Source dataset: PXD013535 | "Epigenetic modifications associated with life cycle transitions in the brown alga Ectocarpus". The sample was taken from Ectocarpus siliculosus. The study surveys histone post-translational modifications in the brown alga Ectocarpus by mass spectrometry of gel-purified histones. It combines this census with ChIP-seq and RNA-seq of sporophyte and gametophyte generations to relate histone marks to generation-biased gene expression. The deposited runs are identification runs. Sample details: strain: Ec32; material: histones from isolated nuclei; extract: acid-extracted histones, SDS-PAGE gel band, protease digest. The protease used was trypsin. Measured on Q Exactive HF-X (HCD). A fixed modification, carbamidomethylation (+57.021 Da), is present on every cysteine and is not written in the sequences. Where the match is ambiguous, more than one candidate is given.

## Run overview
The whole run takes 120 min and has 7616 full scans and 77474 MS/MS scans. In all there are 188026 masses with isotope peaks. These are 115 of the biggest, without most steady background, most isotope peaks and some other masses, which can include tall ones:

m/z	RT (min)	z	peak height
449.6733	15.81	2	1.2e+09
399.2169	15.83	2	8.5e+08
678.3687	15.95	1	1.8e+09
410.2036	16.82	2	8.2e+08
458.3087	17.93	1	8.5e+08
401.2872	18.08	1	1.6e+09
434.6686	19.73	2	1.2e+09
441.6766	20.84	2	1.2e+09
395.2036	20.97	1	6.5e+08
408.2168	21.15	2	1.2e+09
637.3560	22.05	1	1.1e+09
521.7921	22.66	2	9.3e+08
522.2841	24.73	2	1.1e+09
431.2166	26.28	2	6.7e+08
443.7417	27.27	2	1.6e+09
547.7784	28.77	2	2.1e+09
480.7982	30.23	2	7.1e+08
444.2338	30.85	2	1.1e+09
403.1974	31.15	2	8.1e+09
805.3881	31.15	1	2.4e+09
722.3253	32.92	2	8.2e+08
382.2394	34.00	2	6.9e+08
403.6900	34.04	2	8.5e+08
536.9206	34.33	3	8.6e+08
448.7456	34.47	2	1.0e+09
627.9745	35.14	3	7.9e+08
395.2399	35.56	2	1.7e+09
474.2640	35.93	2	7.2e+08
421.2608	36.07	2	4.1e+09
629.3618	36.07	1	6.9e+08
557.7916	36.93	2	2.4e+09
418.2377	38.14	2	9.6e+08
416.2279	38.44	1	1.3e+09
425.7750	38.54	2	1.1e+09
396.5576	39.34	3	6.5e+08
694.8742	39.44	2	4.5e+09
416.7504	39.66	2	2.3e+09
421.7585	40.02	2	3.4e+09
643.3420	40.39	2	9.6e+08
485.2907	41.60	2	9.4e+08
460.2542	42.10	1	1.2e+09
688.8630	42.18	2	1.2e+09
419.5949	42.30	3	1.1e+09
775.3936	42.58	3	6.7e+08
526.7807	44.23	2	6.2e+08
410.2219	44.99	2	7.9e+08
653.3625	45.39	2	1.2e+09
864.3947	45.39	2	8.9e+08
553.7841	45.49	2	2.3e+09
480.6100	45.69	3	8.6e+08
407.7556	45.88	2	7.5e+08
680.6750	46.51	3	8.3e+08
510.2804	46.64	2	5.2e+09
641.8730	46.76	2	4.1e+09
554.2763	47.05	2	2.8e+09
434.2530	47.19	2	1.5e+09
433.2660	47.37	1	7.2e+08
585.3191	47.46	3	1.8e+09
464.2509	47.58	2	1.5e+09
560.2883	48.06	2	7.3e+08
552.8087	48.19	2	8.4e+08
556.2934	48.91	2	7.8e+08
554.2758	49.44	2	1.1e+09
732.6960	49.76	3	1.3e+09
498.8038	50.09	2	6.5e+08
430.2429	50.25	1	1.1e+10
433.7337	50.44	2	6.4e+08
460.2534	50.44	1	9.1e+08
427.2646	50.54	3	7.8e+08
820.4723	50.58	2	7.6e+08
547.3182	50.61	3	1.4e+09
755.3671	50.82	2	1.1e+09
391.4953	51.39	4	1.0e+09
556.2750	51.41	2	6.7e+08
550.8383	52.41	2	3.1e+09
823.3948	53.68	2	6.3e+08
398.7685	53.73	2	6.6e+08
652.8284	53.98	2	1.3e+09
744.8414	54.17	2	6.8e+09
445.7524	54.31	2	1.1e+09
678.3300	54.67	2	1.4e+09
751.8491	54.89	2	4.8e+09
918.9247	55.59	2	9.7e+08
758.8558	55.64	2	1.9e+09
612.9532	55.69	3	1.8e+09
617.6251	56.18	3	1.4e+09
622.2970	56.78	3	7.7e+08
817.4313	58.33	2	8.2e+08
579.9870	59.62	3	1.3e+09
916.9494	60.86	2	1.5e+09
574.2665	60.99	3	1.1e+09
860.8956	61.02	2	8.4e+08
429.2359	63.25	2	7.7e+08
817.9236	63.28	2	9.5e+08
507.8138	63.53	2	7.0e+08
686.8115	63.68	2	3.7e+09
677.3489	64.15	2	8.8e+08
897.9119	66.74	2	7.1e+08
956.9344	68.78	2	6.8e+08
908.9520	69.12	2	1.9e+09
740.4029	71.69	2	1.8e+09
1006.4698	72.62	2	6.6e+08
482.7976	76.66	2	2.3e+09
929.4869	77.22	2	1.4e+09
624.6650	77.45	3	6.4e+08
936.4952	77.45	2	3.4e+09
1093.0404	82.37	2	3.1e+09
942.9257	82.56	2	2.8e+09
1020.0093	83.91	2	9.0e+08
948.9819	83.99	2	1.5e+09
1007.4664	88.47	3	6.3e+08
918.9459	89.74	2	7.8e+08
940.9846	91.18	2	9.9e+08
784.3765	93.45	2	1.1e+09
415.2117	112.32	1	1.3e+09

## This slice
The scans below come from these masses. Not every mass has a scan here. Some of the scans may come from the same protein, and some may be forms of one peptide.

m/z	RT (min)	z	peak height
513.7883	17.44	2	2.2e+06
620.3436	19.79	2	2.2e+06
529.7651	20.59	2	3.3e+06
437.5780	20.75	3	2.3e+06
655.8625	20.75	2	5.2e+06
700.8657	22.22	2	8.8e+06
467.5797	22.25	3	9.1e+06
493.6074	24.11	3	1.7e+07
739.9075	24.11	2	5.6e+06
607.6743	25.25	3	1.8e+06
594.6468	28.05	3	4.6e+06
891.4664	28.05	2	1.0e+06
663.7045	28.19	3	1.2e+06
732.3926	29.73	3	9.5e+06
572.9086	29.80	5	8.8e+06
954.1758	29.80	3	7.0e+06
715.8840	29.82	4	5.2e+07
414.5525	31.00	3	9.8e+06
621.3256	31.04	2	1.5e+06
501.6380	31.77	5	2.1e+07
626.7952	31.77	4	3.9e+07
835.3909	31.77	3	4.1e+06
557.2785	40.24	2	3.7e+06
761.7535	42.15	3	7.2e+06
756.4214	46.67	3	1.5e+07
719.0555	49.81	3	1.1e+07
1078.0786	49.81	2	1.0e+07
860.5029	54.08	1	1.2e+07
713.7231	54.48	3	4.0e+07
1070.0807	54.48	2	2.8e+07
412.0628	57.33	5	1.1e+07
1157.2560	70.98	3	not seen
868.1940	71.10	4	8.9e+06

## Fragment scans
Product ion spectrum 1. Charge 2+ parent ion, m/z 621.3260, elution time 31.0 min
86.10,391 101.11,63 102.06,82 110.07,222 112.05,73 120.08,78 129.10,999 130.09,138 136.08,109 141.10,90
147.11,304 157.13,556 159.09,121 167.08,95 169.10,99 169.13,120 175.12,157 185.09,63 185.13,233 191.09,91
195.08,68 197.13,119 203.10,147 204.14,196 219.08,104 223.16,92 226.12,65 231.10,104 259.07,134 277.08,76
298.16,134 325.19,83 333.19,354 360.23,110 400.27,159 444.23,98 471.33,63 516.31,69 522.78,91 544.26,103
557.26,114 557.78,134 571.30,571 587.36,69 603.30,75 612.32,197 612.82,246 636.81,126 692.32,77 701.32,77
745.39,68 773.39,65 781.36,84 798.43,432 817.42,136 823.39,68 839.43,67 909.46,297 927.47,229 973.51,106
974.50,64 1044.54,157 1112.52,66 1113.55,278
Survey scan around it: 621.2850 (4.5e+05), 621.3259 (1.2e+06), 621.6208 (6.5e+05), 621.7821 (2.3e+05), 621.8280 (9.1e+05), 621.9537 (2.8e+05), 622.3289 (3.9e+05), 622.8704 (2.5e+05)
Peptide matches:
#1 KWEPRPDWK (confidence 99%)
From: Uncharacterized protein (Esi_0048_0111, D7G2R0)
Matched peaks: a1 at 101.11 | imm E at 102.06 | y1-H2O at 129.10 | y1-NH3 at 130.09 | y1 at 147.11 | imm W at 159.09 | b2-NH3 at 298.16 | y2 at 333.19 | b3 at 444.23 | prec-H2O^2 at 612.32 | prec-NH3^2 at 612.82 | y6 at 798.43 | b7 at 909.46 | y7 at 927.47 | y8 at 1113.55

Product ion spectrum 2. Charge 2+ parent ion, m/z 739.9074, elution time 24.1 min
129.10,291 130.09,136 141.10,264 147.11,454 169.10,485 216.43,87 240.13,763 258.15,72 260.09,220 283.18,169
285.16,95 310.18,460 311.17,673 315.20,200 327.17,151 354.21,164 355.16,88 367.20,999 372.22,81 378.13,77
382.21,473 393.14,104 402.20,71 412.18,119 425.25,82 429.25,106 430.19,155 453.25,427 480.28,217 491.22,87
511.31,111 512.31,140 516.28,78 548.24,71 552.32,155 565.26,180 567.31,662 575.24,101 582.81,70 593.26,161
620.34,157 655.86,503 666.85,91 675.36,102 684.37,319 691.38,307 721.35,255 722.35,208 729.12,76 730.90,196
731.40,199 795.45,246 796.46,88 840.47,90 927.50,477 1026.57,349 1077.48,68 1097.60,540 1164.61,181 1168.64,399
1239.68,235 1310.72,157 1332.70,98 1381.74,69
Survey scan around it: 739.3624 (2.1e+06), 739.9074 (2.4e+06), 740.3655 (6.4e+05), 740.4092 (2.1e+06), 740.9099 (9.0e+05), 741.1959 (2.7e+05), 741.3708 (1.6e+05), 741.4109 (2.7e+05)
Peptide matches:
#1 PAAAAAVSRPASGGPAK (confidence 99%)
From: Uncharacterized protein (Esi_0048_0111, D7G2R0)
Matched peaks: y1-H2O at 129.10 | y1-NH3 at 130.09 | a2 at 141.10 | y1 at 147.11 | b2 at 169.10 | b3 at 240.13 | AVS internal at 258.15 | a4 at 283.18 | AAAA internal at 285.16 | b4 at 311.17 | y3 at 315.20 | y4-H2O at 354.21 | y4 at 372.22 | b5 at 382.21 | a6 at 425.25 | y5 at 429.25 | b6 at 453.25 | y6 at 516.28 | b7 at 552.32 | b14^2 at 582.81 | y14^2 at 620.34 | y15^2 at 655.86 | b16^2 at 666.85 | y8 at 684.37 | y16^2 at 691.38 | prec-H2O^2 at 730.90 | prec-H2O^2 13C at 731.40 | b9 at 795.45 | y9 at 840.47 | y10 at 927.50 | y11 at 1026.57 | y12 at 1097.60 | b14 at 1164.61 | y13 at 1168.64 | y14 at 1239.68 | y15 at 1310.72 | b16 at 1332.70

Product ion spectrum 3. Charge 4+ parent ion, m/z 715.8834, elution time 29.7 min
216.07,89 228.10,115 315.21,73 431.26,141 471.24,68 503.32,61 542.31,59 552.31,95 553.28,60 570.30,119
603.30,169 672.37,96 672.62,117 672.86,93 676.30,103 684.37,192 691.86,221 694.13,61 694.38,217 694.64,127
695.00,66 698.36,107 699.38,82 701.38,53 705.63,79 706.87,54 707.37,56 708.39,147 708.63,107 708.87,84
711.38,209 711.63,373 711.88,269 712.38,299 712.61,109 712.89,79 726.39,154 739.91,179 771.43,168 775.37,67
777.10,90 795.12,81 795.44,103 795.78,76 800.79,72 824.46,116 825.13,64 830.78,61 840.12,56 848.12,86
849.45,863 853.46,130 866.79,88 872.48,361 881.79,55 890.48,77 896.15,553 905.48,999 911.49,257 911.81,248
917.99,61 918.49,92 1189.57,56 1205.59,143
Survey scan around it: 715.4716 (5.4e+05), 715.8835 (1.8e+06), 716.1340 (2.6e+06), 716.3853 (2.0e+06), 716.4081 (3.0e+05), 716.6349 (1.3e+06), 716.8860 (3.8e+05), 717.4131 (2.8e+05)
Peptide matches:
#1 SSAGSAAPSRPAVSRPAAAAAVSRPASGGPAK (confidence 90%)
From: Uncharacterized protein (Esi_0048_0111, D7G2R0)
Matched peaks: b3-H2O at 228.10 | y3 at 315.21 | b13^2 at 570.30 | y30^4 at 672.37 | y30^4 13C at 672.62 | y8 at 684.37 | b15^2 at 691.86 | y31^4 at 694.13 | prec-H2O^4 at 711.38 | prec-NH3^4 at 711.63 | prec-NH3^4 13C at 711.88 | b24^3 at 726.39 | y17^2 at 739.91 | y25^3 at 777.10 | y26^3 at 800.79 | y27^3 at 824.46 | b29^3 at 849.45 | y28^3 at 853.46 | y29^3 at 872.48 | b30^3 at 881.79 | y30^3 at 896.15 | b31^3 at 905.48 | b21^2 at 917.99 | b21^2 13C at 918.49

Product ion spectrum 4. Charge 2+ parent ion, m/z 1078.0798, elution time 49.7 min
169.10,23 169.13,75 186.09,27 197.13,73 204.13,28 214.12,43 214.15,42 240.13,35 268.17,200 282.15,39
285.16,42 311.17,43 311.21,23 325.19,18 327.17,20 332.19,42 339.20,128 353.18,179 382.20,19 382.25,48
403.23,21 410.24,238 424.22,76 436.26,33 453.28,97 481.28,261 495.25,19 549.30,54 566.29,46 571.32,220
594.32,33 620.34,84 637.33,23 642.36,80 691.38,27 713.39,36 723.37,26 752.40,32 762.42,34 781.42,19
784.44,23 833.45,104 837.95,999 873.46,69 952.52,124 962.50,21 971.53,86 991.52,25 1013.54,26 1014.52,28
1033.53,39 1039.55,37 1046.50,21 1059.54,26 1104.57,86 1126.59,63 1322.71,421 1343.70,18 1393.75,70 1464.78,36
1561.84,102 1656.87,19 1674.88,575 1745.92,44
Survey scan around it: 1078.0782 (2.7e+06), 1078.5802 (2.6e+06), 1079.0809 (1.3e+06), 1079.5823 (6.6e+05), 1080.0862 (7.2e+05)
Peptide matches:
#1 AAAPVAP[Oxidation]PAAPVSSPAAAAPAAGAGK (confidence 90%)
From: Uncharacterized protein (Esi_0048_0111, D7G2R0)
Matched peaks: AP internal at 169.10 | PV-CO internal at 169.13 | GAG internal at 186.09 | PV internal at 197.13 | y2 at 204.13 | b3 at 214.12 | AAP internal at 240.13 | APV internal at 268.17 | AP[Oxidation]P internal at 282.15 | AAAA internal at 285.16 | b4 at 311.17 | SPAA internal at 327.17 | y4 at 332.19 | AAPV internal at 339.20 | AP[Oxidation]PA internal at 353.18 | y5 at 403.23 | b5 at 410.24 | PAAPV internal at 436.26 | a6 at 453.28 | b6 at 481.28 | PVAP[Oxidation]PA internal at 549.30 | y7 at 571.32 | b7 at 594.32 | y8 at 642.36 | b8 at 691.38 | y9 at 713.39 | b9 at 762.42 | y19^2 at 781.42 | y10 at 784.44 | b10 at 833.45 | y20^2 at 837.95 | y21^2 at 873.46 | y12 at 952.52 | y23^2 at 971.53 | y13 at 1039.55 | y14 at 1126.59 | y16 at 1322.71 | y17 at 1393.75 | y18 at 1464.78 | y19 at 1561.84 | y20-H2O at 1656.87 | y20 at 1674.88 | y21 at 1745.92

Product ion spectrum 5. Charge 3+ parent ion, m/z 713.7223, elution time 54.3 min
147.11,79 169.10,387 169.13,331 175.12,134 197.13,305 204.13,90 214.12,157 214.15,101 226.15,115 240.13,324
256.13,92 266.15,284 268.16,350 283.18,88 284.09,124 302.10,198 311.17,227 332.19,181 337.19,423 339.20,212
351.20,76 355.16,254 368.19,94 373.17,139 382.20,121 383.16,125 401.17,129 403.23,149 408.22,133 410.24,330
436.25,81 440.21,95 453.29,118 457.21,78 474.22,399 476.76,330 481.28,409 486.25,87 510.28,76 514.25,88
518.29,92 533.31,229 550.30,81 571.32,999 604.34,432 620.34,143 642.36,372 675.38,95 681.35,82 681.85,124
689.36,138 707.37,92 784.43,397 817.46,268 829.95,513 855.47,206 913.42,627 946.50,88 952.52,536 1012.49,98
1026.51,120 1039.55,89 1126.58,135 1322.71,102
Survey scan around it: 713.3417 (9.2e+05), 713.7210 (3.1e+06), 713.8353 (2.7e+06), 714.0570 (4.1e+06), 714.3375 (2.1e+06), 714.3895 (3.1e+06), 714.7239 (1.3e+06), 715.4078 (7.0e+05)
Relative to scan 4, the neutral mass is about 16.00 Da lighter. Shared peaks include scan 4's y5, y7, y8, y10, y12, y13, y14 and y16. Moved by the same mass, divided by the ion's charge: that scan's b8 to 675.38, b10 to 817.46, y20^2 to 829.95.
Peptide matches:
#1 AAAPVAPPAAPVSSPAAAAPAAGAGK (confidence 99%)
From: Uncharacterized protein (Esi_0048_0111, D7G2R0)
Matched peaks: y1 at 147.11 | AP internal at 169.10 | PV-CO internal at 169.13 | PV internal at 197.13 | y2 at 204.13 | b3 at 214.12 | AAP internal at 240.13 | SPA internal at 256.13 | APP internal at 266.15 | APV internal at 268.16 | a4 at 283.18 | b4 at 311.17 | y4 at 332.19 | APPA internal at 337.19 | AAPV internal at 339.20 | PAAGA internal at 368.19 | y5 at 403.23 | b5 at 410.24 | PAAPV internal at 436.25 | a6 at 453.29 | y12^2 at 476.76 | b6 at 481.28 | PVAPPA internal at 533.31 | y7 at 571.32 | y8 at 642.36 | b8 at 675.38 | y10 at 784.43 | b10 at 817.46 | y20^2 at 829.95 | y11 at 855.47 | y12 at 952.52 | y13 at 1039.55 | y14 at 1126.58 | y16 at 1322.71

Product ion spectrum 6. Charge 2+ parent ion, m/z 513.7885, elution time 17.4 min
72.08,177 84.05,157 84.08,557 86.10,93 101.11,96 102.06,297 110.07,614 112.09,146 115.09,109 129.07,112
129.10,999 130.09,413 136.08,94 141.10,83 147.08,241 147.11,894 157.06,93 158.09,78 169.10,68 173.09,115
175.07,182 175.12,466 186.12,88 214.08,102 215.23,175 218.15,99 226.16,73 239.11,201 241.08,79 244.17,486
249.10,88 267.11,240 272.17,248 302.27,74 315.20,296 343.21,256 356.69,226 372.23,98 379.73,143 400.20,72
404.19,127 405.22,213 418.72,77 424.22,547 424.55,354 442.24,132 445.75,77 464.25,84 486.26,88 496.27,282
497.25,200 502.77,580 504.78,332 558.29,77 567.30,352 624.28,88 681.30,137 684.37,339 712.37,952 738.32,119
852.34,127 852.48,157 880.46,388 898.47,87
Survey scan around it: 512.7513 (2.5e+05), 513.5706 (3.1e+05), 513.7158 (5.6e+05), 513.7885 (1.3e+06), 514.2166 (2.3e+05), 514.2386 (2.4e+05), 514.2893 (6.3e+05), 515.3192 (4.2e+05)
Compared with scan 2, this peptide measures about 452.24 Da lighter. Shared peaks include that scan's y1, y3, y4 and y8. Shifted by that mass, divided by the ion's charge: scan 2's b9 to 343.21 (b3 here), b14 to 712.37 (b8 here), b14^2 to 356.69 (b8^2 here), b16 to 880.46 (b10 here).
Peptide matches:
#1 VSRPASGGPAK (confidence 99%)
From: Uncharacterized protein (Esi_0048_0111, D7G2R0)
Matched peaks: imm V at 72.08 | imm K-NH3 at 84.08 | imm K at 101.11 | imm R-NH3 at 112.09 | y1-H2O at 129.10 | y1-NH3 at 130.09 | y1 at 147.11 | b2-H2O at 169.10 | y2 at 218.15 | y3 at 315.20 | b3 at 343.21 | b8^2 at 356.69 | y4 at 372.23 | b9^2 at 405.22 | y10^2 at 464.25 | prec-H2O^2 at 504.78 | y8 at 684.37 | b8 at 712.37 | b10 at 880.46

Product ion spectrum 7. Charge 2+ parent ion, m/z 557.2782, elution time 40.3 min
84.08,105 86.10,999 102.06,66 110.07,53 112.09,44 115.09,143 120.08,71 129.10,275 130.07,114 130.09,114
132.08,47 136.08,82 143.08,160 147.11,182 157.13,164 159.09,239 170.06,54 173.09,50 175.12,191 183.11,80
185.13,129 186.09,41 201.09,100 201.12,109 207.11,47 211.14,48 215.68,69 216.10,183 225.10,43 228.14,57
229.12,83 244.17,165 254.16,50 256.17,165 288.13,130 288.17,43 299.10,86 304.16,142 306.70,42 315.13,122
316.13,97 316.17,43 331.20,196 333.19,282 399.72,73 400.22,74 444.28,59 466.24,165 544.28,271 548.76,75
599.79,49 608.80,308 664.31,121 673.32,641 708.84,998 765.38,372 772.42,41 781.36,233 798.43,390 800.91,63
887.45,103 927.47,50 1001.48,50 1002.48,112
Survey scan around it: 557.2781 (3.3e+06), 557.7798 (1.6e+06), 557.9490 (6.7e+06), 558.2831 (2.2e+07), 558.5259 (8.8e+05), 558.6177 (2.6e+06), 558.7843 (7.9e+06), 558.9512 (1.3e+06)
Relative to scan 1, the neutral mass is about 128.10 Da lighter. Recurring here: that scan's y1, y2, y6 and y7. Moved by the same mass: scan 1's b3 to 316.13 (b2 here), b7 to 781.36 (b6 here).
Peptide matches:
#1 WEPRPDWK (confidence 95%)
From: Uncharacterized protein (Esi_0048_0111, D7G2R0)
Matched peaks: imm K-NH3 at 84.08 | imm E at 102.06 | imm R-NH3 at 112.09 | y1-H2O at 129.10 | y1-NH3 at 130.09 | y1 at 147.11 | imm W at 159.09 | a2 at 288.13 | b2 at 316.13 | y2-NH3 at 316.17 | y2 at 333.19 | y6^2 at 399.72 | y6^2 13C at 400.22 | prec-NH3^2 at 548.76 | b6 at 781.36 | y6 at 798.43 | y7 at 927.47

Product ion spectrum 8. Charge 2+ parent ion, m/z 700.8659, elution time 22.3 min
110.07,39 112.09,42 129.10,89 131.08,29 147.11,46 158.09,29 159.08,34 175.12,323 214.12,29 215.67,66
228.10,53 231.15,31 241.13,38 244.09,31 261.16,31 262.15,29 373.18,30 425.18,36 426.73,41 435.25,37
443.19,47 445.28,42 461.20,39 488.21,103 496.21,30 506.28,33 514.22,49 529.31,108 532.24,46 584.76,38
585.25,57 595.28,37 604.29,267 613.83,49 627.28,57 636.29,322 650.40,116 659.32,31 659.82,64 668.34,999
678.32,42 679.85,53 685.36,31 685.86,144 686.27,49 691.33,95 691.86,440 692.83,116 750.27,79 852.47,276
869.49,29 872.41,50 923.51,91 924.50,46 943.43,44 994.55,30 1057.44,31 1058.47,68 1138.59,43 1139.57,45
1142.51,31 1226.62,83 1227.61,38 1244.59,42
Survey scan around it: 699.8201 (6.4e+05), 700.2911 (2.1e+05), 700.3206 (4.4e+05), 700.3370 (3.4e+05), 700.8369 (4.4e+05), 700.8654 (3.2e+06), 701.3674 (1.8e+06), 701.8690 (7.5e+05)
Peptide matches:
#1 SSAGSAAPSRPAVSR (confidence 99%)
From: Uncharacterized protein (Esi_0048_0111, D7G2R0)
Matched peaks: imm R-NH3 at 112.09 | y1-NH3 at 158.09 | y1 at 175.12 | b3-H2O at 228.10 | y2 at 262.15 | y8-NH3^2 at 426.73 | y8^2 at 435.25 | b6-H2O at 443.19 | b6 at 461.20 | y10^2 at 506.28 | b7-H2O at 514.22 | y5 at 529.31 | b7 at 532.24 | y13^2 at 613.83 | prec-H2O^2 at 691.86 | y8-NH3 at 852.47 | y8 at 869.49 | b10 at 872.41 | y9-NH3 at 923.51 | y10-NH3 at 994.55 | y12-NH3 at 1138.59 | b13 at 1139.57 | b14 at 1226.62

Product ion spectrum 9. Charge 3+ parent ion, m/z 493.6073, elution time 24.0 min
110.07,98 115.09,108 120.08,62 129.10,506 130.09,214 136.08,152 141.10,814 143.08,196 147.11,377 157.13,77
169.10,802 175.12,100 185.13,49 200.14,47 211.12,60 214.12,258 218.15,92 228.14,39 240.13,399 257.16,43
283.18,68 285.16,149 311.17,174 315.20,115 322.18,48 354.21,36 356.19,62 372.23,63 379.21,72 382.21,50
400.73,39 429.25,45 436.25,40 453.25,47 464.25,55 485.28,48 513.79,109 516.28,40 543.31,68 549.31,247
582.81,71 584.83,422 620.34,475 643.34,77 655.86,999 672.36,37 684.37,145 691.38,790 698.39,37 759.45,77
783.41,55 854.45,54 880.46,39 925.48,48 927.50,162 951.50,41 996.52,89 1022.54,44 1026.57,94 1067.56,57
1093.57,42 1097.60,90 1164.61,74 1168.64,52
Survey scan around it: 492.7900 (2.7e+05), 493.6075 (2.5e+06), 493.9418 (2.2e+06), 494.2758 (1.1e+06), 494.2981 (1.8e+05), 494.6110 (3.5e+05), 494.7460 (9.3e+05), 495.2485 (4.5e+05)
The same neutral mass as scan 2, at another charge and at about the same time. Recurring here: that scan's y8, y10, y11, y12, y13, y14^2, y15^2 and y16^2.
Peptide matches:
#1 PAAAAAVSRPASGGPAK (confidence 99%)
From: Uncharacterized protein (Esi_0048_0111, D7G2R0)
Matched peaks: AA-CO internal at 115.09 | y1-H2O at 129.10 | y1-NH3 at 130.09 | a2 at 141.10 | AA internal at 143.08 | y1 at 147.11 | b2 at 169.10 | y2-H2O at 200.14 | AAA internal at 214.12 | y2 at 218.15 | b3 at 240.13 | a4 at 283.18 | y7-H2O^2 at 285.16 | b4 at 311.17 | y3 at 315.20 | y4-H2O at 354.21 | y4 at 372.23 | b5 at 382.21 | y5 at 429.25 | b6 at 453.25 | y10^2 at 464.25 | y11^2 at 513.79 | y6 at 516.28 | y12^2 at 549.31 | b14^2 at 582.81 | y13^2 at 584.83 | y14^2 at 620.34 | y15^2 at 655.86 | y8 at 684.37 | y16^2 at 691.38 | y10 at 927.50 | y11 at 1026.57 | y12 at 1097.60 | b14 at 1164.61 | y13 at 1168.64

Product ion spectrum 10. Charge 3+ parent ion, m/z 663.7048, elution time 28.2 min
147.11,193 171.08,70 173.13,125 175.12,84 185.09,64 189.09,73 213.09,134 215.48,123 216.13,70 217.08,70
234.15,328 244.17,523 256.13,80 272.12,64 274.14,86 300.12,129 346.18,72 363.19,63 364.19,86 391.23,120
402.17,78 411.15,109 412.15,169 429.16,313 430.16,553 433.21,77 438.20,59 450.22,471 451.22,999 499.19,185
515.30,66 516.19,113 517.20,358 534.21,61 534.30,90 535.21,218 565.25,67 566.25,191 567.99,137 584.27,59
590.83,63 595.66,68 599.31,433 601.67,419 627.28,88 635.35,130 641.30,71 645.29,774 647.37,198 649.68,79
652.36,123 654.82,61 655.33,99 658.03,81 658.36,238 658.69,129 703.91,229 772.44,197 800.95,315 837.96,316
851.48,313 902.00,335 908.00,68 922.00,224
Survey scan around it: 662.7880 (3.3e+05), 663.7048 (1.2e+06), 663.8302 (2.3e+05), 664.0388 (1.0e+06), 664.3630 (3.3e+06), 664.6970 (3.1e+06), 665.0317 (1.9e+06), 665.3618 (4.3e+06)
Peptide matches: no peptide assigned

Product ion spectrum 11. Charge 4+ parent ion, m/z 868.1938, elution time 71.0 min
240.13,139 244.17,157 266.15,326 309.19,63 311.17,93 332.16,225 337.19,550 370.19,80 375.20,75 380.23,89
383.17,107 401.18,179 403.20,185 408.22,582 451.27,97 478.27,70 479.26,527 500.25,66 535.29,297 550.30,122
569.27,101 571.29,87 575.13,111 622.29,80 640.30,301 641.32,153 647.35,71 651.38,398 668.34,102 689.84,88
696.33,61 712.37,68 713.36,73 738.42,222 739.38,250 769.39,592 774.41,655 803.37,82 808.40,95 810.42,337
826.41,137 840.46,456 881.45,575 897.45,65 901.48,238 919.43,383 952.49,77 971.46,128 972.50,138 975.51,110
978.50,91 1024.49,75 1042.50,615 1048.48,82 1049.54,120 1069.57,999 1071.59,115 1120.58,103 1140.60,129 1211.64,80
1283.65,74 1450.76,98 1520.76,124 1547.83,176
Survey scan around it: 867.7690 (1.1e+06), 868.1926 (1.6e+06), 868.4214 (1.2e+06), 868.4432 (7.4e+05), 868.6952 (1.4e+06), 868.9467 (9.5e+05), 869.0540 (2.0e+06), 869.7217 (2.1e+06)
Peptide matches:
#1 ASGGGAPAAPAYAPPAAAAPAYAPPAAAAPAYSPPAAAPK (confidence 90%)
From: Uncharacterized protein (Esi_0048_0111, D7G2R0)
Matched peaks: APA internal at 240.13 | y2 at 244.17 | APP internal at 266.15 | APAA internal at 311.17 | PAY internal at 332.16 | PAAP internal at 337.19 | b6-H2O at 383.17 | b6 at 401.18 | APAY internal at 403.20 | PAAPA internal at 408.22 | PPAAAA internal at 479.26 | PAYAP internal at 500.25 | y11^2 at 535.29 | b8 at 569.27 | PAAPAY internal at 571.29 | b9-H2O at 622.29 | b9 at 640.30 | y7 at 651.38 | y8 at 738.42 | y17^2 at 774.41 | b11 at 808.40 | y9 at 901.48 | b12 at 971.46 | y21^2 at 975.51 | b13-H2O at 1024.49 | b13 at 1042.50 | y11 at 1069.57 | y12 at 1140.60 | y13 at 1211.64 | y16 at 1450.76 | b19 at 1520.76 | y17 at 1547.83

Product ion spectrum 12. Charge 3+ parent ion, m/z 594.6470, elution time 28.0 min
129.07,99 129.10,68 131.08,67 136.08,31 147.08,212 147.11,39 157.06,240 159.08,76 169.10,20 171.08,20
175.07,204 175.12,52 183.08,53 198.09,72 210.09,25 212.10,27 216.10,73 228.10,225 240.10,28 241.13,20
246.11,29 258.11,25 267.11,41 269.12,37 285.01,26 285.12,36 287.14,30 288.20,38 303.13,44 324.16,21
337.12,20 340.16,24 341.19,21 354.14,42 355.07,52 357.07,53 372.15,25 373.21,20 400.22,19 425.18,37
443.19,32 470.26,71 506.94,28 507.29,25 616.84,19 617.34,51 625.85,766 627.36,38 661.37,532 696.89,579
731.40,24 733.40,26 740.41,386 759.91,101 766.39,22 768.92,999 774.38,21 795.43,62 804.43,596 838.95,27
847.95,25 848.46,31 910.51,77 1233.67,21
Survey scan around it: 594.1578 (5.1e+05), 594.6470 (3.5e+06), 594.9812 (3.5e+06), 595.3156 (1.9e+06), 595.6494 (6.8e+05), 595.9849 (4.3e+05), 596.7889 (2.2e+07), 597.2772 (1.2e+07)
Compared with scan 8, the neutral mass is about 381.20 Da heavier. Shifted by that mass, divided by the ion's charge: scan 8's y5 to 910.51 (y10 here), y8^2 to 625.85 (y13^2 here), y10^2 to 696.89 (y15^2 here), y13^2 to 804.43 (y18^2 here).
Peptide matches:
#1 SSAGSAAPSRPAVSRPAAAA (confidence 90%)
From: Uncharacterized protein (Esi_0048_0111, D7G2R0)
Matched peaks: AG internal at 129.07 | SA-CO internal at 131.08 | a2 at 147.08 | b2-H2O at 157.06 | SA internal at 159.08 | AP internal at 169.10 | b2 at 175.07 | SAG-H2O internal at 198.09 | SAG internal at 216.10 | b3-H2O at 228.10 | b3 at 246.11 | b4-H2O at 285.12 | AGSA internal at 287.14 | b4 at 303.13 | PSR internal at 341.19 | b5-H2O at 372.15 | y5 at 400.22 | b6-H2O at 443.19 | y13-H2O^2 at 616.84 | y13-NH3^2 at 617.34 | y13^2 at 625.85 | y14^2 at 661.37 | y15^2 at 696.89 | y16-H2O^2 at 731.40 | y16^2 at 740.41 | y17-H2O^2 at 759.91 | y17^2 at 768.92 | y18-H2O^2 at 795.43 | y18^2 at 804.43 | y19-H2O^2 at 838.95 | y19^2 at 847.95 | y19^2 13C at 848.46 | y10 at 910.51 | y13-NH3 at 1233.67

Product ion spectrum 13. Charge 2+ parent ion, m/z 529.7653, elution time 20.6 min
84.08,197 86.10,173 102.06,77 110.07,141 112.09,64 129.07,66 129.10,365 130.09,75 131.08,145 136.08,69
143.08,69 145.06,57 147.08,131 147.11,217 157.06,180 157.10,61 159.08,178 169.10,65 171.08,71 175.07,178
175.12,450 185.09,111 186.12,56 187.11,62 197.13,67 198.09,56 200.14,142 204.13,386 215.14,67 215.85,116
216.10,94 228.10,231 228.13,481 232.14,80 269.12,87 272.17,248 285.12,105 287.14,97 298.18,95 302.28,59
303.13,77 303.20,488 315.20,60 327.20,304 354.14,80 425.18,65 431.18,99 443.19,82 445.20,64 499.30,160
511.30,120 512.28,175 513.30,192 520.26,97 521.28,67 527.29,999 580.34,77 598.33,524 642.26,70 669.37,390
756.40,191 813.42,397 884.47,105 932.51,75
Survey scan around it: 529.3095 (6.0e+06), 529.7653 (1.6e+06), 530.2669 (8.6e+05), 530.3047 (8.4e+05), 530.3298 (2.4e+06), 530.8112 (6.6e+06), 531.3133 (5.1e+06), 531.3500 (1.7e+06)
Against scan 12, the neutral mass is about 723.40 Da lighter. The peaks in common include that scan's b2 and b4. Moved by the same mass: that scan's y10 to 187.11 (y2 here).
Peptide matches:
#1 SSAGSAAPSRPA (confidence 99%)
From: Uncharacterized protein (Esi_0048_0111, D7G2R0)
Matched peaks: imm R-NH3 at 112.09 | a2 at 147.08 | b2-H2O at 157.06 | y2-H2O at 169.10 | b2 at 175.07 | y2 at 187.11 | SAG-H2O internal at 198.09 | SAG internal at 216.10 | b3-H2O at 228.10 | b4-H2O at 285.12 | AGSA internal at 287.14 | b4 at 303.13 | b6-H2O at 443.19 | y5 at 527.29 | y6 at 598.33 | y7 at 669.37 | y8 at 756.40 | y9 at 813.42 | y10 at 884.47

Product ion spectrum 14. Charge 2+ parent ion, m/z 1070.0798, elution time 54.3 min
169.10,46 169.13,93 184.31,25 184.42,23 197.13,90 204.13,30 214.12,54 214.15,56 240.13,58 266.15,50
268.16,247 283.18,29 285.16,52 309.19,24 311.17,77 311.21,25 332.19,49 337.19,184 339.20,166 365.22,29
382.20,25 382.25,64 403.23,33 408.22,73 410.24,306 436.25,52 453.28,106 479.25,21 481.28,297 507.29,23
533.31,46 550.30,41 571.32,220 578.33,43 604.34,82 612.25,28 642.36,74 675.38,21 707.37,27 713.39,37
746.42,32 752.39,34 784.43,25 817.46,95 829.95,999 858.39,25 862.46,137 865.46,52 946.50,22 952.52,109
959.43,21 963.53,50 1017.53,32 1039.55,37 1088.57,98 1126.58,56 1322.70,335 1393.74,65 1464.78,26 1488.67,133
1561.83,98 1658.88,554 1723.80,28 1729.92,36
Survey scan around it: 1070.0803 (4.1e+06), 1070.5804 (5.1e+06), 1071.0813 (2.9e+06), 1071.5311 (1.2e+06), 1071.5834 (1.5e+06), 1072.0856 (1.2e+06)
Same neutral mass as scan 5, in a different charge state and at about the same time. Shared peaks include scan 5's y7, y8, y10, y12, y13, y14, y16 and y20^2.
Peptide matches:
#1 AAAPVAPPAAPVSSPAAAAPAAGAGK (confidence 99%)
From: Uncharacterized protein (Esi_0048_0111, D7G2R0)
Matched peaks: AP internal at 169.10 | PV-CO internal at 169.13 | PV internal at 197.13 | y2 at 204.13 | b3 at 214.12 | AAP internal at 240.13 | APP internal at 266.15 | APV internal at 268.16 | a4 at 283.18 | AAAA internal at 285.16 | b4 at 311.17 | y4 at 332.19 | APPA internal at 337.19 | AAPV internal at 339.20 | PVAP internal at 365.22 | y5 at 403.23 | b5 at 410.24 | PAAPV internal at 436.25 | a6 at 453.28 | b6 at 481.28 | PVAPPA internal at 533.31 | y7 at 571.32 | b7 at 578.33 | y8 at 642.36 | b8 at 675.38 | y9 at 713.39 | b9 at 746.42 | y10 at 784.43 | b10 at 817.46 | y20^2 at 829.95 | y21^2 at 865.46 | y12 at 952.52 | y23^2 at 963.53 | y13 at 1039.55 | y14 at 1126.58 | y16 at 1322.70 | y17 at 1393.74 | y18 at 1464.78 | y19 at 1561.83 | y20 at 1658.88 | y21 at 1729.92

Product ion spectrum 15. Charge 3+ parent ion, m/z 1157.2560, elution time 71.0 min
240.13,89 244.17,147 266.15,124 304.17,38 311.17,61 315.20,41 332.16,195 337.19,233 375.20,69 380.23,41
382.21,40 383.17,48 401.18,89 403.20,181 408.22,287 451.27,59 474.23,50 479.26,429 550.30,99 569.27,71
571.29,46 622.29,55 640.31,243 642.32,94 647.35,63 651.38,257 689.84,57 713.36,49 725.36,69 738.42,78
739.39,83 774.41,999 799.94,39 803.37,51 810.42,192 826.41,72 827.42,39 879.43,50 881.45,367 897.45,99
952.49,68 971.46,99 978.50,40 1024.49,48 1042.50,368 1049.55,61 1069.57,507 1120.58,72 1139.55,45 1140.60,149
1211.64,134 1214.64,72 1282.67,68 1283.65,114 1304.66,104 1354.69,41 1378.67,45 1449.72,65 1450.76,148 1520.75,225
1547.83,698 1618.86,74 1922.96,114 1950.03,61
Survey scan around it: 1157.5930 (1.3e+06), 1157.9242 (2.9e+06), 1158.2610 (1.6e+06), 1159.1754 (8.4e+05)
The same neutral mass as scan 11, at another charge and at about the same time. Shared peaks include scan 11's y7, y8, y11, y12, y13, y16, y17 and y17^2.
Peptide matches:
#1 ASGGGAPAAPAYAPPAAAAPAYAPPAAAAPAYSPPAAAPK (confidence 99%)
From: Uncharacterized protein (Esi_0048_0111, D7G2R0)
Matched peaks: APA internal at 240.13 | y2 at 244.17 | APP internal at 266.15 | APAA internal at 311.17 | y3 at 315.20 | PAY internal at 332.16 | PAAP internal at 337.19 | PAAAA internal at 382.21 | b6-H2O at 383.17 | b6 at 401.18 | APAY internal at 403.20 | PAAPA internal at 408.22 | PPAAAA internal at 479.26 | b8 at 569.27 | PAAPAY internal at 571.29 | b9-H2O at 622.29 | b9 at 640.31 | y7 at 651.38 | y8 at 738.42 | y17^2 at 774.41 | b12 at 971.46 | b13-H2O at 1024.49 | b13 at 1042.50 | y11 at 1069.57 | b14 at 1139.55 | y12 at 1140.60 | y13 at 1211.64 | y27^2 at 1214.64 | y14 at 1282.67 | b17 at 1378.67 | b18 at 1449.72 | y16 at 1450.76 | b19 at 1520.75 | y17 at 1547.83 | y18 at 1618.86 | b23 at 1922.96 | y21 at 1950.03

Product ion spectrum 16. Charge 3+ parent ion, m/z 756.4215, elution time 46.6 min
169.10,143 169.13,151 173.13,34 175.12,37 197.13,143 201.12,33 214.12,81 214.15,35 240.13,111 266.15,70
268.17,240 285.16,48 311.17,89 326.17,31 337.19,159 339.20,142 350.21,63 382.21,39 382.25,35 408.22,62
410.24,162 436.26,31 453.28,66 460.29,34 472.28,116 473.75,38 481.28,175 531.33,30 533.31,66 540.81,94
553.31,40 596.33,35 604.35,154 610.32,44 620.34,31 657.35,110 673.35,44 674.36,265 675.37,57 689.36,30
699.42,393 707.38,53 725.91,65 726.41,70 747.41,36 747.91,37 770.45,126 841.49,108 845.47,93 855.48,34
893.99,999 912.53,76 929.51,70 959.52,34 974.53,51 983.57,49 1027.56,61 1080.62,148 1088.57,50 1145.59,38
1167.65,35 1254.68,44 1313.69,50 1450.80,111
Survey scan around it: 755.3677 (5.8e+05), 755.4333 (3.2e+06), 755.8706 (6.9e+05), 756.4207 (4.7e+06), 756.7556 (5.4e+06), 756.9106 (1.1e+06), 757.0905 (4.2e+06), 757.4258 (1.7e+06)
Relative to scan 5, this peptide measures about 128.10 Da heavier. The peaks in common include scan 5's b3, b4, b5 and b6. Moved by the same mass: scan 5's y4 to 460.29 (y5 here), y5 to 531.33 (y6 here), y7 to 699.42 (y8 here), y8 to 770.45 (y9 here), y10 to 912.53 (y11 here).
Peptide matches:
#1 AAAPVAPPAAPVSSPAAAAPAAGAGKK (confidence 99%)
From: Uncharacterized protein (Esi_0048_0111, D7G2R0)
Matched peaks: AP internal at 169.10 | PV-CO internal at 169.13 | PV internal at 197.13 | b3 at 214.12 | AAP internal at 240.13 | APP internal at 266.15 | APV internal at 268.17 | AAAA internal at 285.16 | b4 at 311.17 | APPA internal at 337.19 | AAPV internal at 339.20 | y8^2 at 350.21 | PAAAA internal at 382.21 | a5 at 382.25 | b5 at 410.24 | PAAPV internal at 436.26 | a6 at 453.28 | y5 at 460.29 | b6 at 481.28 | y6 at 531.33 | PVAPPA internal at 533.31 | y13^2 at 540.81 | y8 at 699.42 | y17^2 at 725.91 | y17^2 13C at 726.41 | y9 at 770.45 | y10 at 841.49 | y20^2 at 845.47 | y21^2 at 893.99 | y11 at 912.53 | y22^2 at 929.51 | y12 at 983.57 | y13 at 1080.62 | y14 at 1167.65 | y15 at 1254.68 | y17 at 1450.80

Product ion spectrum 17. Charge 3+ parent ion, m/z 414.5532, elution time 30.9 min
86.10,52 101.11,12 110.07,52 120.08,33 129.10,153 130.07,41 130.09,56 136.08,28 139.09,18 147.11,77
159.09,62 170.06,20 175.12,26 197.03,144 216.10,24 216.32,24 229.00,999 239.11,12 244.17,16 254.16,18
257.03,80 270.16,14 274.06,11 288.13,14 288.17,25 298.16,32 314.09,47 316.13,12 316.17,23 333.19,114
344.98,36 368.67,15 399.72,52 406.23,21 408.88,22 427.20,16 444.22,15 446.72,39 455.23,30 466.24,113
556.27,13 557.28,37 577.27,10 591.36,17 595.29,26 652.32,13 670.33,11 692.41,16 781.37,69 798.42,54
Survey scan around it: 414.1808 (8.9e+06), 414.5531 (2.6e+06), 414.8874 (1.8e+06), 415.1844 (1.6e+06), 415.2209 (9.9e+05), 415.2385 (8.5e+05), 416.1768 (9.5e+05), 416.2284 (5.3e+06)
Same neutral mass as scan 1, in a different charge state and at about the same time. Recurring here: scan 1's b3, y1, y2 and y6.
Peptide matches:
#1 KWEPRPDWK (confidence 99%)
From: Uncharacterized protein (Esi_0048_0111, D7G2R0)
Matched peaks: a1 at 101.11 | y1-H2O at 129.10 | y1-NH3 at 130.09 | y1 at 147.11 | imm W at 159.09 | y3-NH3^2 at 216.10 | b2-NH3 at 298.16 | y2-NH3 at 316.17 | y2 at 333.19 | y6^2 at 399.72 | prec-NH3^3 at 408.88 | b3-NH3 at 427.20 | b3 at 444.22 | b7-NH3^2 at 446.72 | b7^2 at 455.23 | PRPD internal at 466.24 | y8^2 at 557.28 | PRPDW internal at 652.32 | y6 at 798.42

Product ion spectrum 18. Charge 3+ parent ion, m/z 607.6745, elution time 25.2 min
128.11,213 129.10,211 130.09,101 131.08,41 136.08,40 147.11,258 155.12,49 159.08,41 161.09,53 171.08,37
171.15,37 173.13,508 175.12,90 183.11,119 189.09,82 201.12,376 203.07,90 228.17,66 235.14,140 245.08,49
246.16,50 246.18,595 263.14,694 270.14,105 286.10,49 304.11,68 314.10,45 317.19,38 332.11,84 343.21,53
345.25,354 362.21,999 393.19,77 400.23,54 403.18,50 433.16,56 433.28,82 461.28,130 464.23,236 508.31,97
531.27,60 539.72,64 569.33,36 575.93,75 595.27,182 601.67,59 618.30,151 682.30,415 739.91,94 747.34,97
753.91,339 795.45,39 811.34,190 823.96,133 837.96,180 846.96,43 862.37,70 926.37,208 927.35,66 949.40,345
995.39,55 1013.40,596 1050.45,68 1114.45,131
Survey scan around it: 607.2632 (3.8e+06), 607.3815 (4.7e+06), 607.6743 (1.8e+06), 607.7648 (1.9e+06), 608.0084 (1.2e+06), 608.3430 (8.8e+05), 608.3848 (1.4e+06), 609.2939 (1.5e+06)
Compared with scan 2, this peptide measures about 342.20 Da heavier. The peaks in common include scan 2's y1. Shifted by that mass, divided by the ion's charge: scan 2's b6 to 795.45 (b9 here), b14^2 to 753.91 (b17^2 here), b16^2 to 837.96 (b19^2 here).
Peptide matches:
#1 VSRPAAAAAVSRPASGGPAK (confidence 70%)
From: Uncharacterized protein (Esi_0048_0111, D7G2R0), if the peptide is right
Matched peaks: y1-H2O at 129.10 | y1-NH3 at 130.09 | y1 at 147.11 | y2-NH3 at 201.12 | b3 at 343.21 | b12^2 at 569.33 | prec-H2O^3 at 601.67 | y17^2 at 739.91 | b17^2 at 753.91 | b9 at 795.45 | b19^2 at 837.96

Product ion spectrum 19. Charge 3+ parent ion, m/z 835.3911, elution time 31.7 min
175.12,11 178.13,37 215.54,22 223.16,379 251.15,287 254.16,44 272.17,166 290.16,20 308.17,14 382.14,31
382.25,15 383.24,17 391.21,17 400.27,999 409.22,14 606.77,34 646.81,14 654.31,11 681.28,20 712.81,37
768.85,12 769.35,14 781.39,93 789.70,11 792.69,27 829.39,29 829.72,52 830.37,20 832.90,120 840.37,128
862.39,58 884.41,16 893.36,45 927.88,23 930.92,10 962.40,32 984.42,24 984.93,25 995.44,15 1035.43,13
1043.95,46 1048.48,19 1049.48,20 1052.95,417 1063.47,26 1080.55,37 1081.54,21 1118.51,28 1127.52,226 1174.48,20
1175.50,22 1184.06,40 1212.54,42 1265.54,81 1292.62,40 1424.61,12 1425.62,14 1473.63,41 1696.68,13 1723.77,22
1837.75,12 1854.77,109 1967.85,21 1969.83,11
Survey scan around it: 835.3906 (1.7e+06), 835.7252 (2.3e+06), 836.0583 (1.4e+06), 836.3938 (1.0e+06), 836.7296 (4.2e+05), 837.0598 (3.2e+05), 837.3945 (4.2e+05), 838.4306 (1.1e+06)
Peptide matches:
#1 HIGTGGMADTRDPDALDHEDPRK (confidence 99%)
From: Uncharacterized protein (Esi_0048_0111, D7G2R0)
Matched peaks: a2 at 223.16 | b2 at 251.15 | PR internal at 254.16 | b3-H2O at 290.16 | b3 at 308.17 | DHE internal at 382.14 | y3-H2O at 382.25 | y3-NH3 at 383.24 | y6^2 at 391.21 | y3 at 400.27 | b4 at 409.22 | b12^2 at 606.77 | y11^2 at 646.81 | b7 at 654.31 | b14^2 at 712.81 | y6 at 781.39 | y22^3 at 789.70 | prec-H2O^3 at 829.39 | prec-NH3^3 at 829.72 | y14^2 at 832.90 | b9 at 840.37 | b17^2 at 862.39 | b18^2 at 930.92 | b19^2 at 995.44 | b20-H2O^2 at 1043.95 | y19^2 at 1048.48 | b20^2 at 1052.95 | y9 at 1080.55 | y21-H2O^2 at 1118.51 | y21^2 at 1127.52 | y22^2 at 1184.06 | b12 at 1212.54 | y11 at 1292.62 | b14 at 1424.61 | b14 13C at 1425.62 | b17 at 1723.77

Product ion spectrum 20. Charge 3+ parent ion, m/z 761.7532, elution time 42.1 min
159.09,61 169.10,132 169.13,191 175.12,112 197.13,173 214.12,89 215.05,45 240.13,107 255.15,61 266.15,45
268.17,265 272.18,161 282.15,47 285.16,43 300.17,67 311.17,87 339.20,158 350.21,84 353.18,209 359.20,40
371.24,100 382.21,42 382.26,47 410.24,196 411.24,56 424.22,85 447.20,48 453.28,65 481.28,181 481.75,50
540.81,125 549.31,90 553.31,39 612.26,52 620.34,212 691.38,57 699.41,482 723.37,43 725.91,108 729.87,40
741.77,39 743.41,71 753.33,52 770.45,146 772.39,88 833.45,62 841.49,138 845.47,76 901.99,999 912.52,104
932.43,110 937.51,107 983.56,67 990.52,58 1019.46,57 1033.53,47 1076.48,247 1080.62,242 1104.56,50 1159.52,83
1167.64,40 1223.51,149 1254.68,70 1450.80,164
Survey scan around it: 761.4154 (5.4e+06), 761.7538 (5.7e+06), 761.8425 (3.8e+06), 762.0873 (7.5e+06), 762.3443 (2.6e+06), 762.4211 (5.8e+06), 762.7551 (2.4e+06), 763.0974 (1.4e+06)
Against scan 16, the neutral mass is about 16.00 Da heavier. Shared peaks include scan 16's y12, y13, y13^2, y14, y15, y17, y17^2 and y20^2. Moved by the same mass, divided by the ion's charge: scan 16's y21^2 to 901.99, y22^2 to 937.51.
Peptide matches:
#1 AAAPVAP[Oxidation]PAAPVSSPAAAAPAAGAGKK (confidence 85%)
#2 AAAPVAPP[Oxidation]AAPVSSPAAAAPAAGAGKK (confidence 5%)
The peaks do not settle the modification site.
From: Uncharacterized protein (Esi_0048_0111, D7G2R0)
Matched peaks for the leading candidate: AP internal at 169.10 | PV-CO internal at 169.13 | PV internal at 197.13 | b3 at 214.12 | AAP internal at 240.13 | APV internal at 268.17 | AP[Oxidation]P internal at 282.15 | AAAA internal at 285.16 | b4 at 311.17 | AAPV internal at 339.20 | y8^2 at 350.21 | AP[Oxidation]PA internal at 353.18 | PAAAA internal at 382.21 | b5 at 410.24 | a6 at 453.28 | b6 at 481.28 | y13^2 at 540.81 | PVAP[Oxidation]PA internal at 549.31 | b8 at 691.38 | y8 at 699.41 | y17^2 at 725.91 | y9 at 770.45 | b10 at 833.45 | y10 at 841.49 | y20^2 at 845.47 | y21^2 at 901.99 | y11 at 912.52 | y22^2 at 937.51 | y12 at 983.56 | y13 at 1080.62 | y14 at 1167.64 | y15 at 1254.68 | y17 at 1450.80

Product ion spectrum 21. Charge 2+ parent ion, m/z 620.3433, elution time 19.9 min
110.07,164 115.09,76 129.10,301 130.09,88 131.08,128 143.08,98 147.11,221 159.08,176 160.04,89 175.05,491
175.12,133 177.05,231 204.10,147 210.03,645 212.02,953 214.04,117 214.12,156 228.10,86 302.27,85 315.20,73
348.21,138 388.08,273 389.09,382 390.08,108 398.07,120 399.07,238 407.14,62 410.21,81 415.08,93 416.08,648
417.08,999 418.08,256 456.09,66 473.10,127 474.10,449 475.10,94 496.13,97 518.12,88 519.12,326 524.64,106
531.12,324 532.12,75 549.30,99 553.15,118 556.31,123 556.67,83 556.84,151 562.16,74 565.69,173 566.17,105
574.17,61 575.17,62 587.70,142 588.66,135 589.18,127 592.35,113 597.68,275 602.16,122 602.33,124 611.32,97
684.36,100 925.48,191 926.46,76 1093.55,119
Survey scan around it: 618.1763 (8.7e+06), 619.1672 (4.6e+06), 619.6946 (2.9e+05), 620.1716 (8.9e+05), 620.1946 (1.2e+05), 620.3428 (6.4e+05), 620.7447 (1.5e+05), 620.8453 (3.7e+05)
Relative to scan 6, the neutral mass is about 213.11 Da heavier. Recurring here: scan 6's y1, y3 and y8. Moved by the same mass: that scan's b3 to 556.31 (b6 here), b8 to 925.48 (b11 here), b10 to 1093.55 (b13 here).
Peptide matches:
#1 AAAVSRPASGGPAK (confidence 55%)
From: Uncharacterized protein (Esi_0048_0111, D7G2R0), if the peptide is right
Matched peaks: a2 at 115.09 | y1-H2O at 129.10 | y1-NH3 at 130.09 | b2 at 143.08 | y1 at 147.11 | b3 at 214.12 | y3 at 315.20 | y12^2 at 549.30 | b6 at 556.31 | y8 at 684.36 | b11 at 925.48 | b13 at 1093.55

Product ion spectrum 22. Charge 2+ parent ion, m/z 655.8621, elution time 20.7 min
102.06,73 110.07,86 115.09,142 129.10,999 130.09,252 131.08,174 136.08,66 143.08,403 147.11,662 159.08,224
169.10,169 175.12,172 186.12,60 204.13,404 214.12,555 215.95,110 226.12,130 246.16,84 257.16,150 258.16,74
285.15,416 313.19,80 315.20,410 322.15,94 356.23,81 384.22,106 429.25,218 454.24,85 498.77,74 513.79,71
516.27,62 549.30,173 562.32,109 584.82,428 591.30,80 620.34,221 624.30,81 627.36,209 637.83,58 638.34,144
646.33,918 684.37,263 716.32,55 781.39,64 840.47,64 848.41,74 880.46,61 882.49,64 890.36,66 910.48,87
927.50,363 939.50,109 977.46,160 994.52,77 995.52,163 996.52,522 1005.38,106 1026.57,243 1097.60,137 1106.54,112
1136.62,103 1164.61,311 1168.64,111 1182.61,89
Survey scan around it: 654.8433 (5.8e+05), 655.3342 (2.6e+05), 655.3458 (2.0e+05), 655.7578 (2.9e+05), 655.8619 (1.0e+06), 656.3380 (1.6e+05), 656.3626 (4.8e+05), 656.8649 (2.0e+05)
Compared with scan 9, this peptide measures about 168.09 Da lighter. Shared peaks include scan 9's y10, y11, y11^2, y12, y12^2, y13, y13^2 and y14^2. Shifted by that mass, divided by the ion's charge: scan 9's b4 to 143.08 (b2 here), b5 to 214.12 (b3 here), b6 to 285.15 (b4 here), b14 to 996.52 (b12 here), b14^2 to 498.77 (b12^2 here).
Peptide matches:
#1 AAAAVSRPASGGPAK (confidence 99%)
From: Uncharacterized protein (Esi_0048_0111, D7G2R0)
Matched peaks: a2 at 115.09 | y1-H2O at 129.10 | y1-NH3 at 130.09 | AS-CO internal at 131.08 | b2 at 143.08 | y1 at 147.11 | AS internal at 159.08 | PA internal at 169.10 | a3 at 186.12 | b3 at 214.12 | GPA internal at 226.12 | a4 at 257.16 | b4 at 285.15 | AAAV internal at 313.19 | y3 at 315.20 | a5 at 356.23 | b5 at 384.22 | y5 at 429.25 | b12^2 at 498.77 | y11^2 at 513.79 | y6 at 516.27 | y12^2 at 549.30 | y13^2 at 584.82 | y14^2 at 620.34 | b7 at 627.36 | y8 at 684.37 | y9 at 840.47 | b10 at 882.49 | y10-NH3 at 910.48 | y10 at 927.50 | b11 at 939.50 | b12 at 996.52 | y11 at 1026.57 | y12 at 1097.60 | a14 at 1136.62 | b14 at 1164.61 | y13 at 1168.64

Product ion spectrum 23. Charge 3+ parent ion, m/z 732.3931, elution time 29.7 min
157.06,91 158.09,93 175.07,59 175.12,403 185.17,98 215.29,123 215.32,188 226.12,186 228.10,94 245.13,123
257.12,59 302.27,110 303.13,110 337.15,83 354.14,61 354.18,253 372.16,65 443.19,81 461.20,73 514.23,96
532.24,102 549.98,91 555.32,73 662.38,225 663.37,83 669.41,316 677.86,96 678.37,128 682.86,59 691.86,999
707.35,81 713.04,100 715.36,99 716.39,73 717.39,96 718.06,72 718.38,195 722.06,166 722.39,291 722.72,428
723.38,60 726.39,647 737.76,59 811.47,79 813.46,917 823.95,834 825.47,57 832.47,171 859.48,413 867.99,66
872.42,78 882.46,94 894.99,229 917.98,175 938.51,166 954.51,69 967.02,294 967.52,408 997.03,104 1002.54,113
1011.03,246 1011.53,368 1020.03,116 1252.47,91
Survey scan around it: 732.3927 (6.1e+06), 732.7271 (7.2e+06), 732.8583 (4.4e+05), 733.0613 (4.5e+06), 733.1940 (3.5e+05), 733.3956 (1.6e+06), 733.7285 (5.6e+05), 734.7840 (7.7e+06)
Against scan 12, this peptide measures about 413.24 Da heavier. The peaks in common include scan 12's b2 and b4. Shifted by that mass, divided by the ion's charge: that scan's y5 to 813.46 (y9 here), y13^2 to 832.47 (y17^2 here), y14^2 to 867.99 (y18^2 here).
Peptide matches:
#1 SSAGSAAPSRPAVSRPAAAAAVSR (confidence 90%)
From: Uncharacterized protein (Esi_0048_0111, D7G2R0)
Matched peaks: b2-H2O at 157.06 | y1-NH3 at 158.09 | b2 at 175.07 | y1 at 175.12 | b3-H2O at 228.10 | y2-NH3 at 245.13 | b4 at 303.13 | b5-H2O at 372.16 | b6-H2O at 443.19 | b6 at 461.20 | b7-H2O at 514.23 | b7 at 532.24 | y14^2 at 662.38 | b15-H2O^2 at 682.86 | b15^2 at 691.86 | prec-H2O^3 at 726.39 | y9 at 813.46 | y17-NH3^2 at 823.95 | y17^2 at 832.47 | y18-NH3^2 at 859.48 | y18^2 at 867.99 | b10 at 872.42 | b20^2 at 882.46 | y19-NH3^2 at 894.99 | b21^2 at 917.98 | y20-NH3^2 at 938.51 | y21-NH3^2 at 967.02 | b22^2 at 967.52 | y22-NH3^2 at 1002.54 | b23^2 at 1011.03 | b23^2 13C at 1011.53

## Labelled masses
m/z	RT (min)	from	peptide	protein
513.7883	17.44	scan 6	VSRPASGGPAK	Uncharacterized protein (D7G2R0)
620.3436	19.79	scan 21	AAAVSRPASGGPAK (uncertain)	Uncharacterized protein (D7G2R0), if the peptide is right
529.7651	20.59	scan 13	SSAGSAAPSRPA	Uncharacterized protein (D7G2R0)
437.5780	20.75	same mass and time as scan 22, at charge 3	AAAAVSRPASGGPAK	Uncharacterized protein (D7G2R0)
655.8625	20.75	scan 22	AAAAVSRPASGGPAK	Uncharacterized protein (D7G2R0)
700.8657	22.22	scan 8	SSAGSAAPSRPAVSR	Uncharacterized protein (D7G2R0)
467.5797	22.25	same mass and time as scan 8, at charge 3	SSAGSAAPSRPAVSR	Uncharacterized protein (D7G2R0)
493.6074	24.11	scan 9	PAAAAAVSRPASGGPAK	Uncharacterized protein (D7G2R0)
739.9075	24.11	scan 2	PAAAAAVSRPASGGPAK	Uncharacterized protein (D7G2R0)
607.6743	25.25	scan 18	VSRPAAAAAVSRPASGGPAK (uncertain)	Uncharacterized protein (D7G2R0), if the peptide is right
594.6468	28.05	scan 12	SSAGSAAPSRPAVSRPAAAA	Uncharacterized protein (D7G2R0)
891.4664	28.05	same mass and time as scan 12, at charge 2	SSAGSAAPSRPAVSRPAAAA	Uncharacterized protein (D7G2R0)
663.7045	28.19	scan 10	unassigned	-
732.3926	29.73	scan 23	SSAGSAAPSRPAVSRPAAAAAVSR	Uncharacterized protein (D7G2R0)
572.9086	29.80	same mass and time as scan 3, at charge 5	SSAGSAAPSRPAVSRPAAAAAVSRPASGGPAK	Uncharacterized protein (D7G2R0)
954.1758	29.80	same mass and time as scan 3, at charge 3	SSAGSAAPSRPAVSRPAAAAAVSRPASGGPAK	Uncharacterized protein (D7G2R0)
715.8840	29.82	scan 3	SSAGSAAPSRPAVSRPAAAAAVSRPASGGPAK	Uncharacterized protein (D7G2R0)
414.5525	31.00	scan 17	KWEPRPDWK	Uncharacterized protein (D7G2R0)
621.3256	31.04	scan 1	KWEPRPDWK	Uncharacterized protein (D7G2R0)
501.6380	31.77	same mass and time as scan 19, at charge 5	HIGTGGMADTRDPDALDHEDPRK	Uncharacterized protein (D7G2R0)
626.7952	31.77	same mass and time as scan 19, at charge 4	HIGTGGMADTRDPDALDHEDPRK	Uncharacterized protein (D7G2R0)
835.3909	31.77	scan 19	HIGTGGMADTRDPDALDHEDPRK	Uncharacterized protein (D7G2R0)
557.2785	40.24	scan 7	WEPRPDWK	Uncharacterized protein (D7G2R0)
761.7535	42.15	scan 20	AAAPVAP[Oxidation]PAAPVSSPAAAAPAAGAGKK (site uncertain)	Uncharacterized protein (D7G2R0)
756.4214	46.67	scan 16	AAAPVAPPAAPVSSPAAAAPAAGAGKK	Uncharacterized protein (D7G2R0)
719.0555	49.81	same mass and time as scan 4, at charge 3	AAAPVAP[Oxidation]PAAPVSSPAAAAPAAGAGK	Uncharacterized protein (D7G2R0)
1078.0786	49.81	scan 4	AAAPVAP[Oxidation]PAAPVSSPAAAAPAAGAGK	Uncharacterized protein (D7G2R0)
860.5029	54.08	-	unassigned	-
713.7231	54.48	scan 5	AAAPVAPPAAPVSSPAAAAPAAGAGK	Uncharacterized protein (D7G2R0)
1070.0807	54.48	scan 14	AAAPVAPPAAPVSSPAAAAPAAGAGK	Uncharacterized protein (D7G2R0)
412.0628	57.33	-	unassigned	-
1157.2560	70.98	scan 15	ASGGGAPAAPAYAPPAAAAPAYAPPAAAAPAYSPPAAAPK	Uncharacterized protein (D7G2R0)
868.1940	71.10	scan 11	ASGGGAPAAPAYAPPAAAAPAYAPPAAAAPAYSPPAAAPK	Uncharacterized protein (D7G2R0)

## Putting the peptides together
- Scans 1, 2, 3, 4, 5, 6, 7, 8, 9, 11, 12, 13, 14, 15, 16, 17, 19, 20, 22 and 23: 14 peptides of Uncharacterized protein (Esi_0048_0111, D7G2R0). These scans cover residues 251-317, 330-369 and 375-397 of its 414 residues. Scans 18 and 21 may belong here too.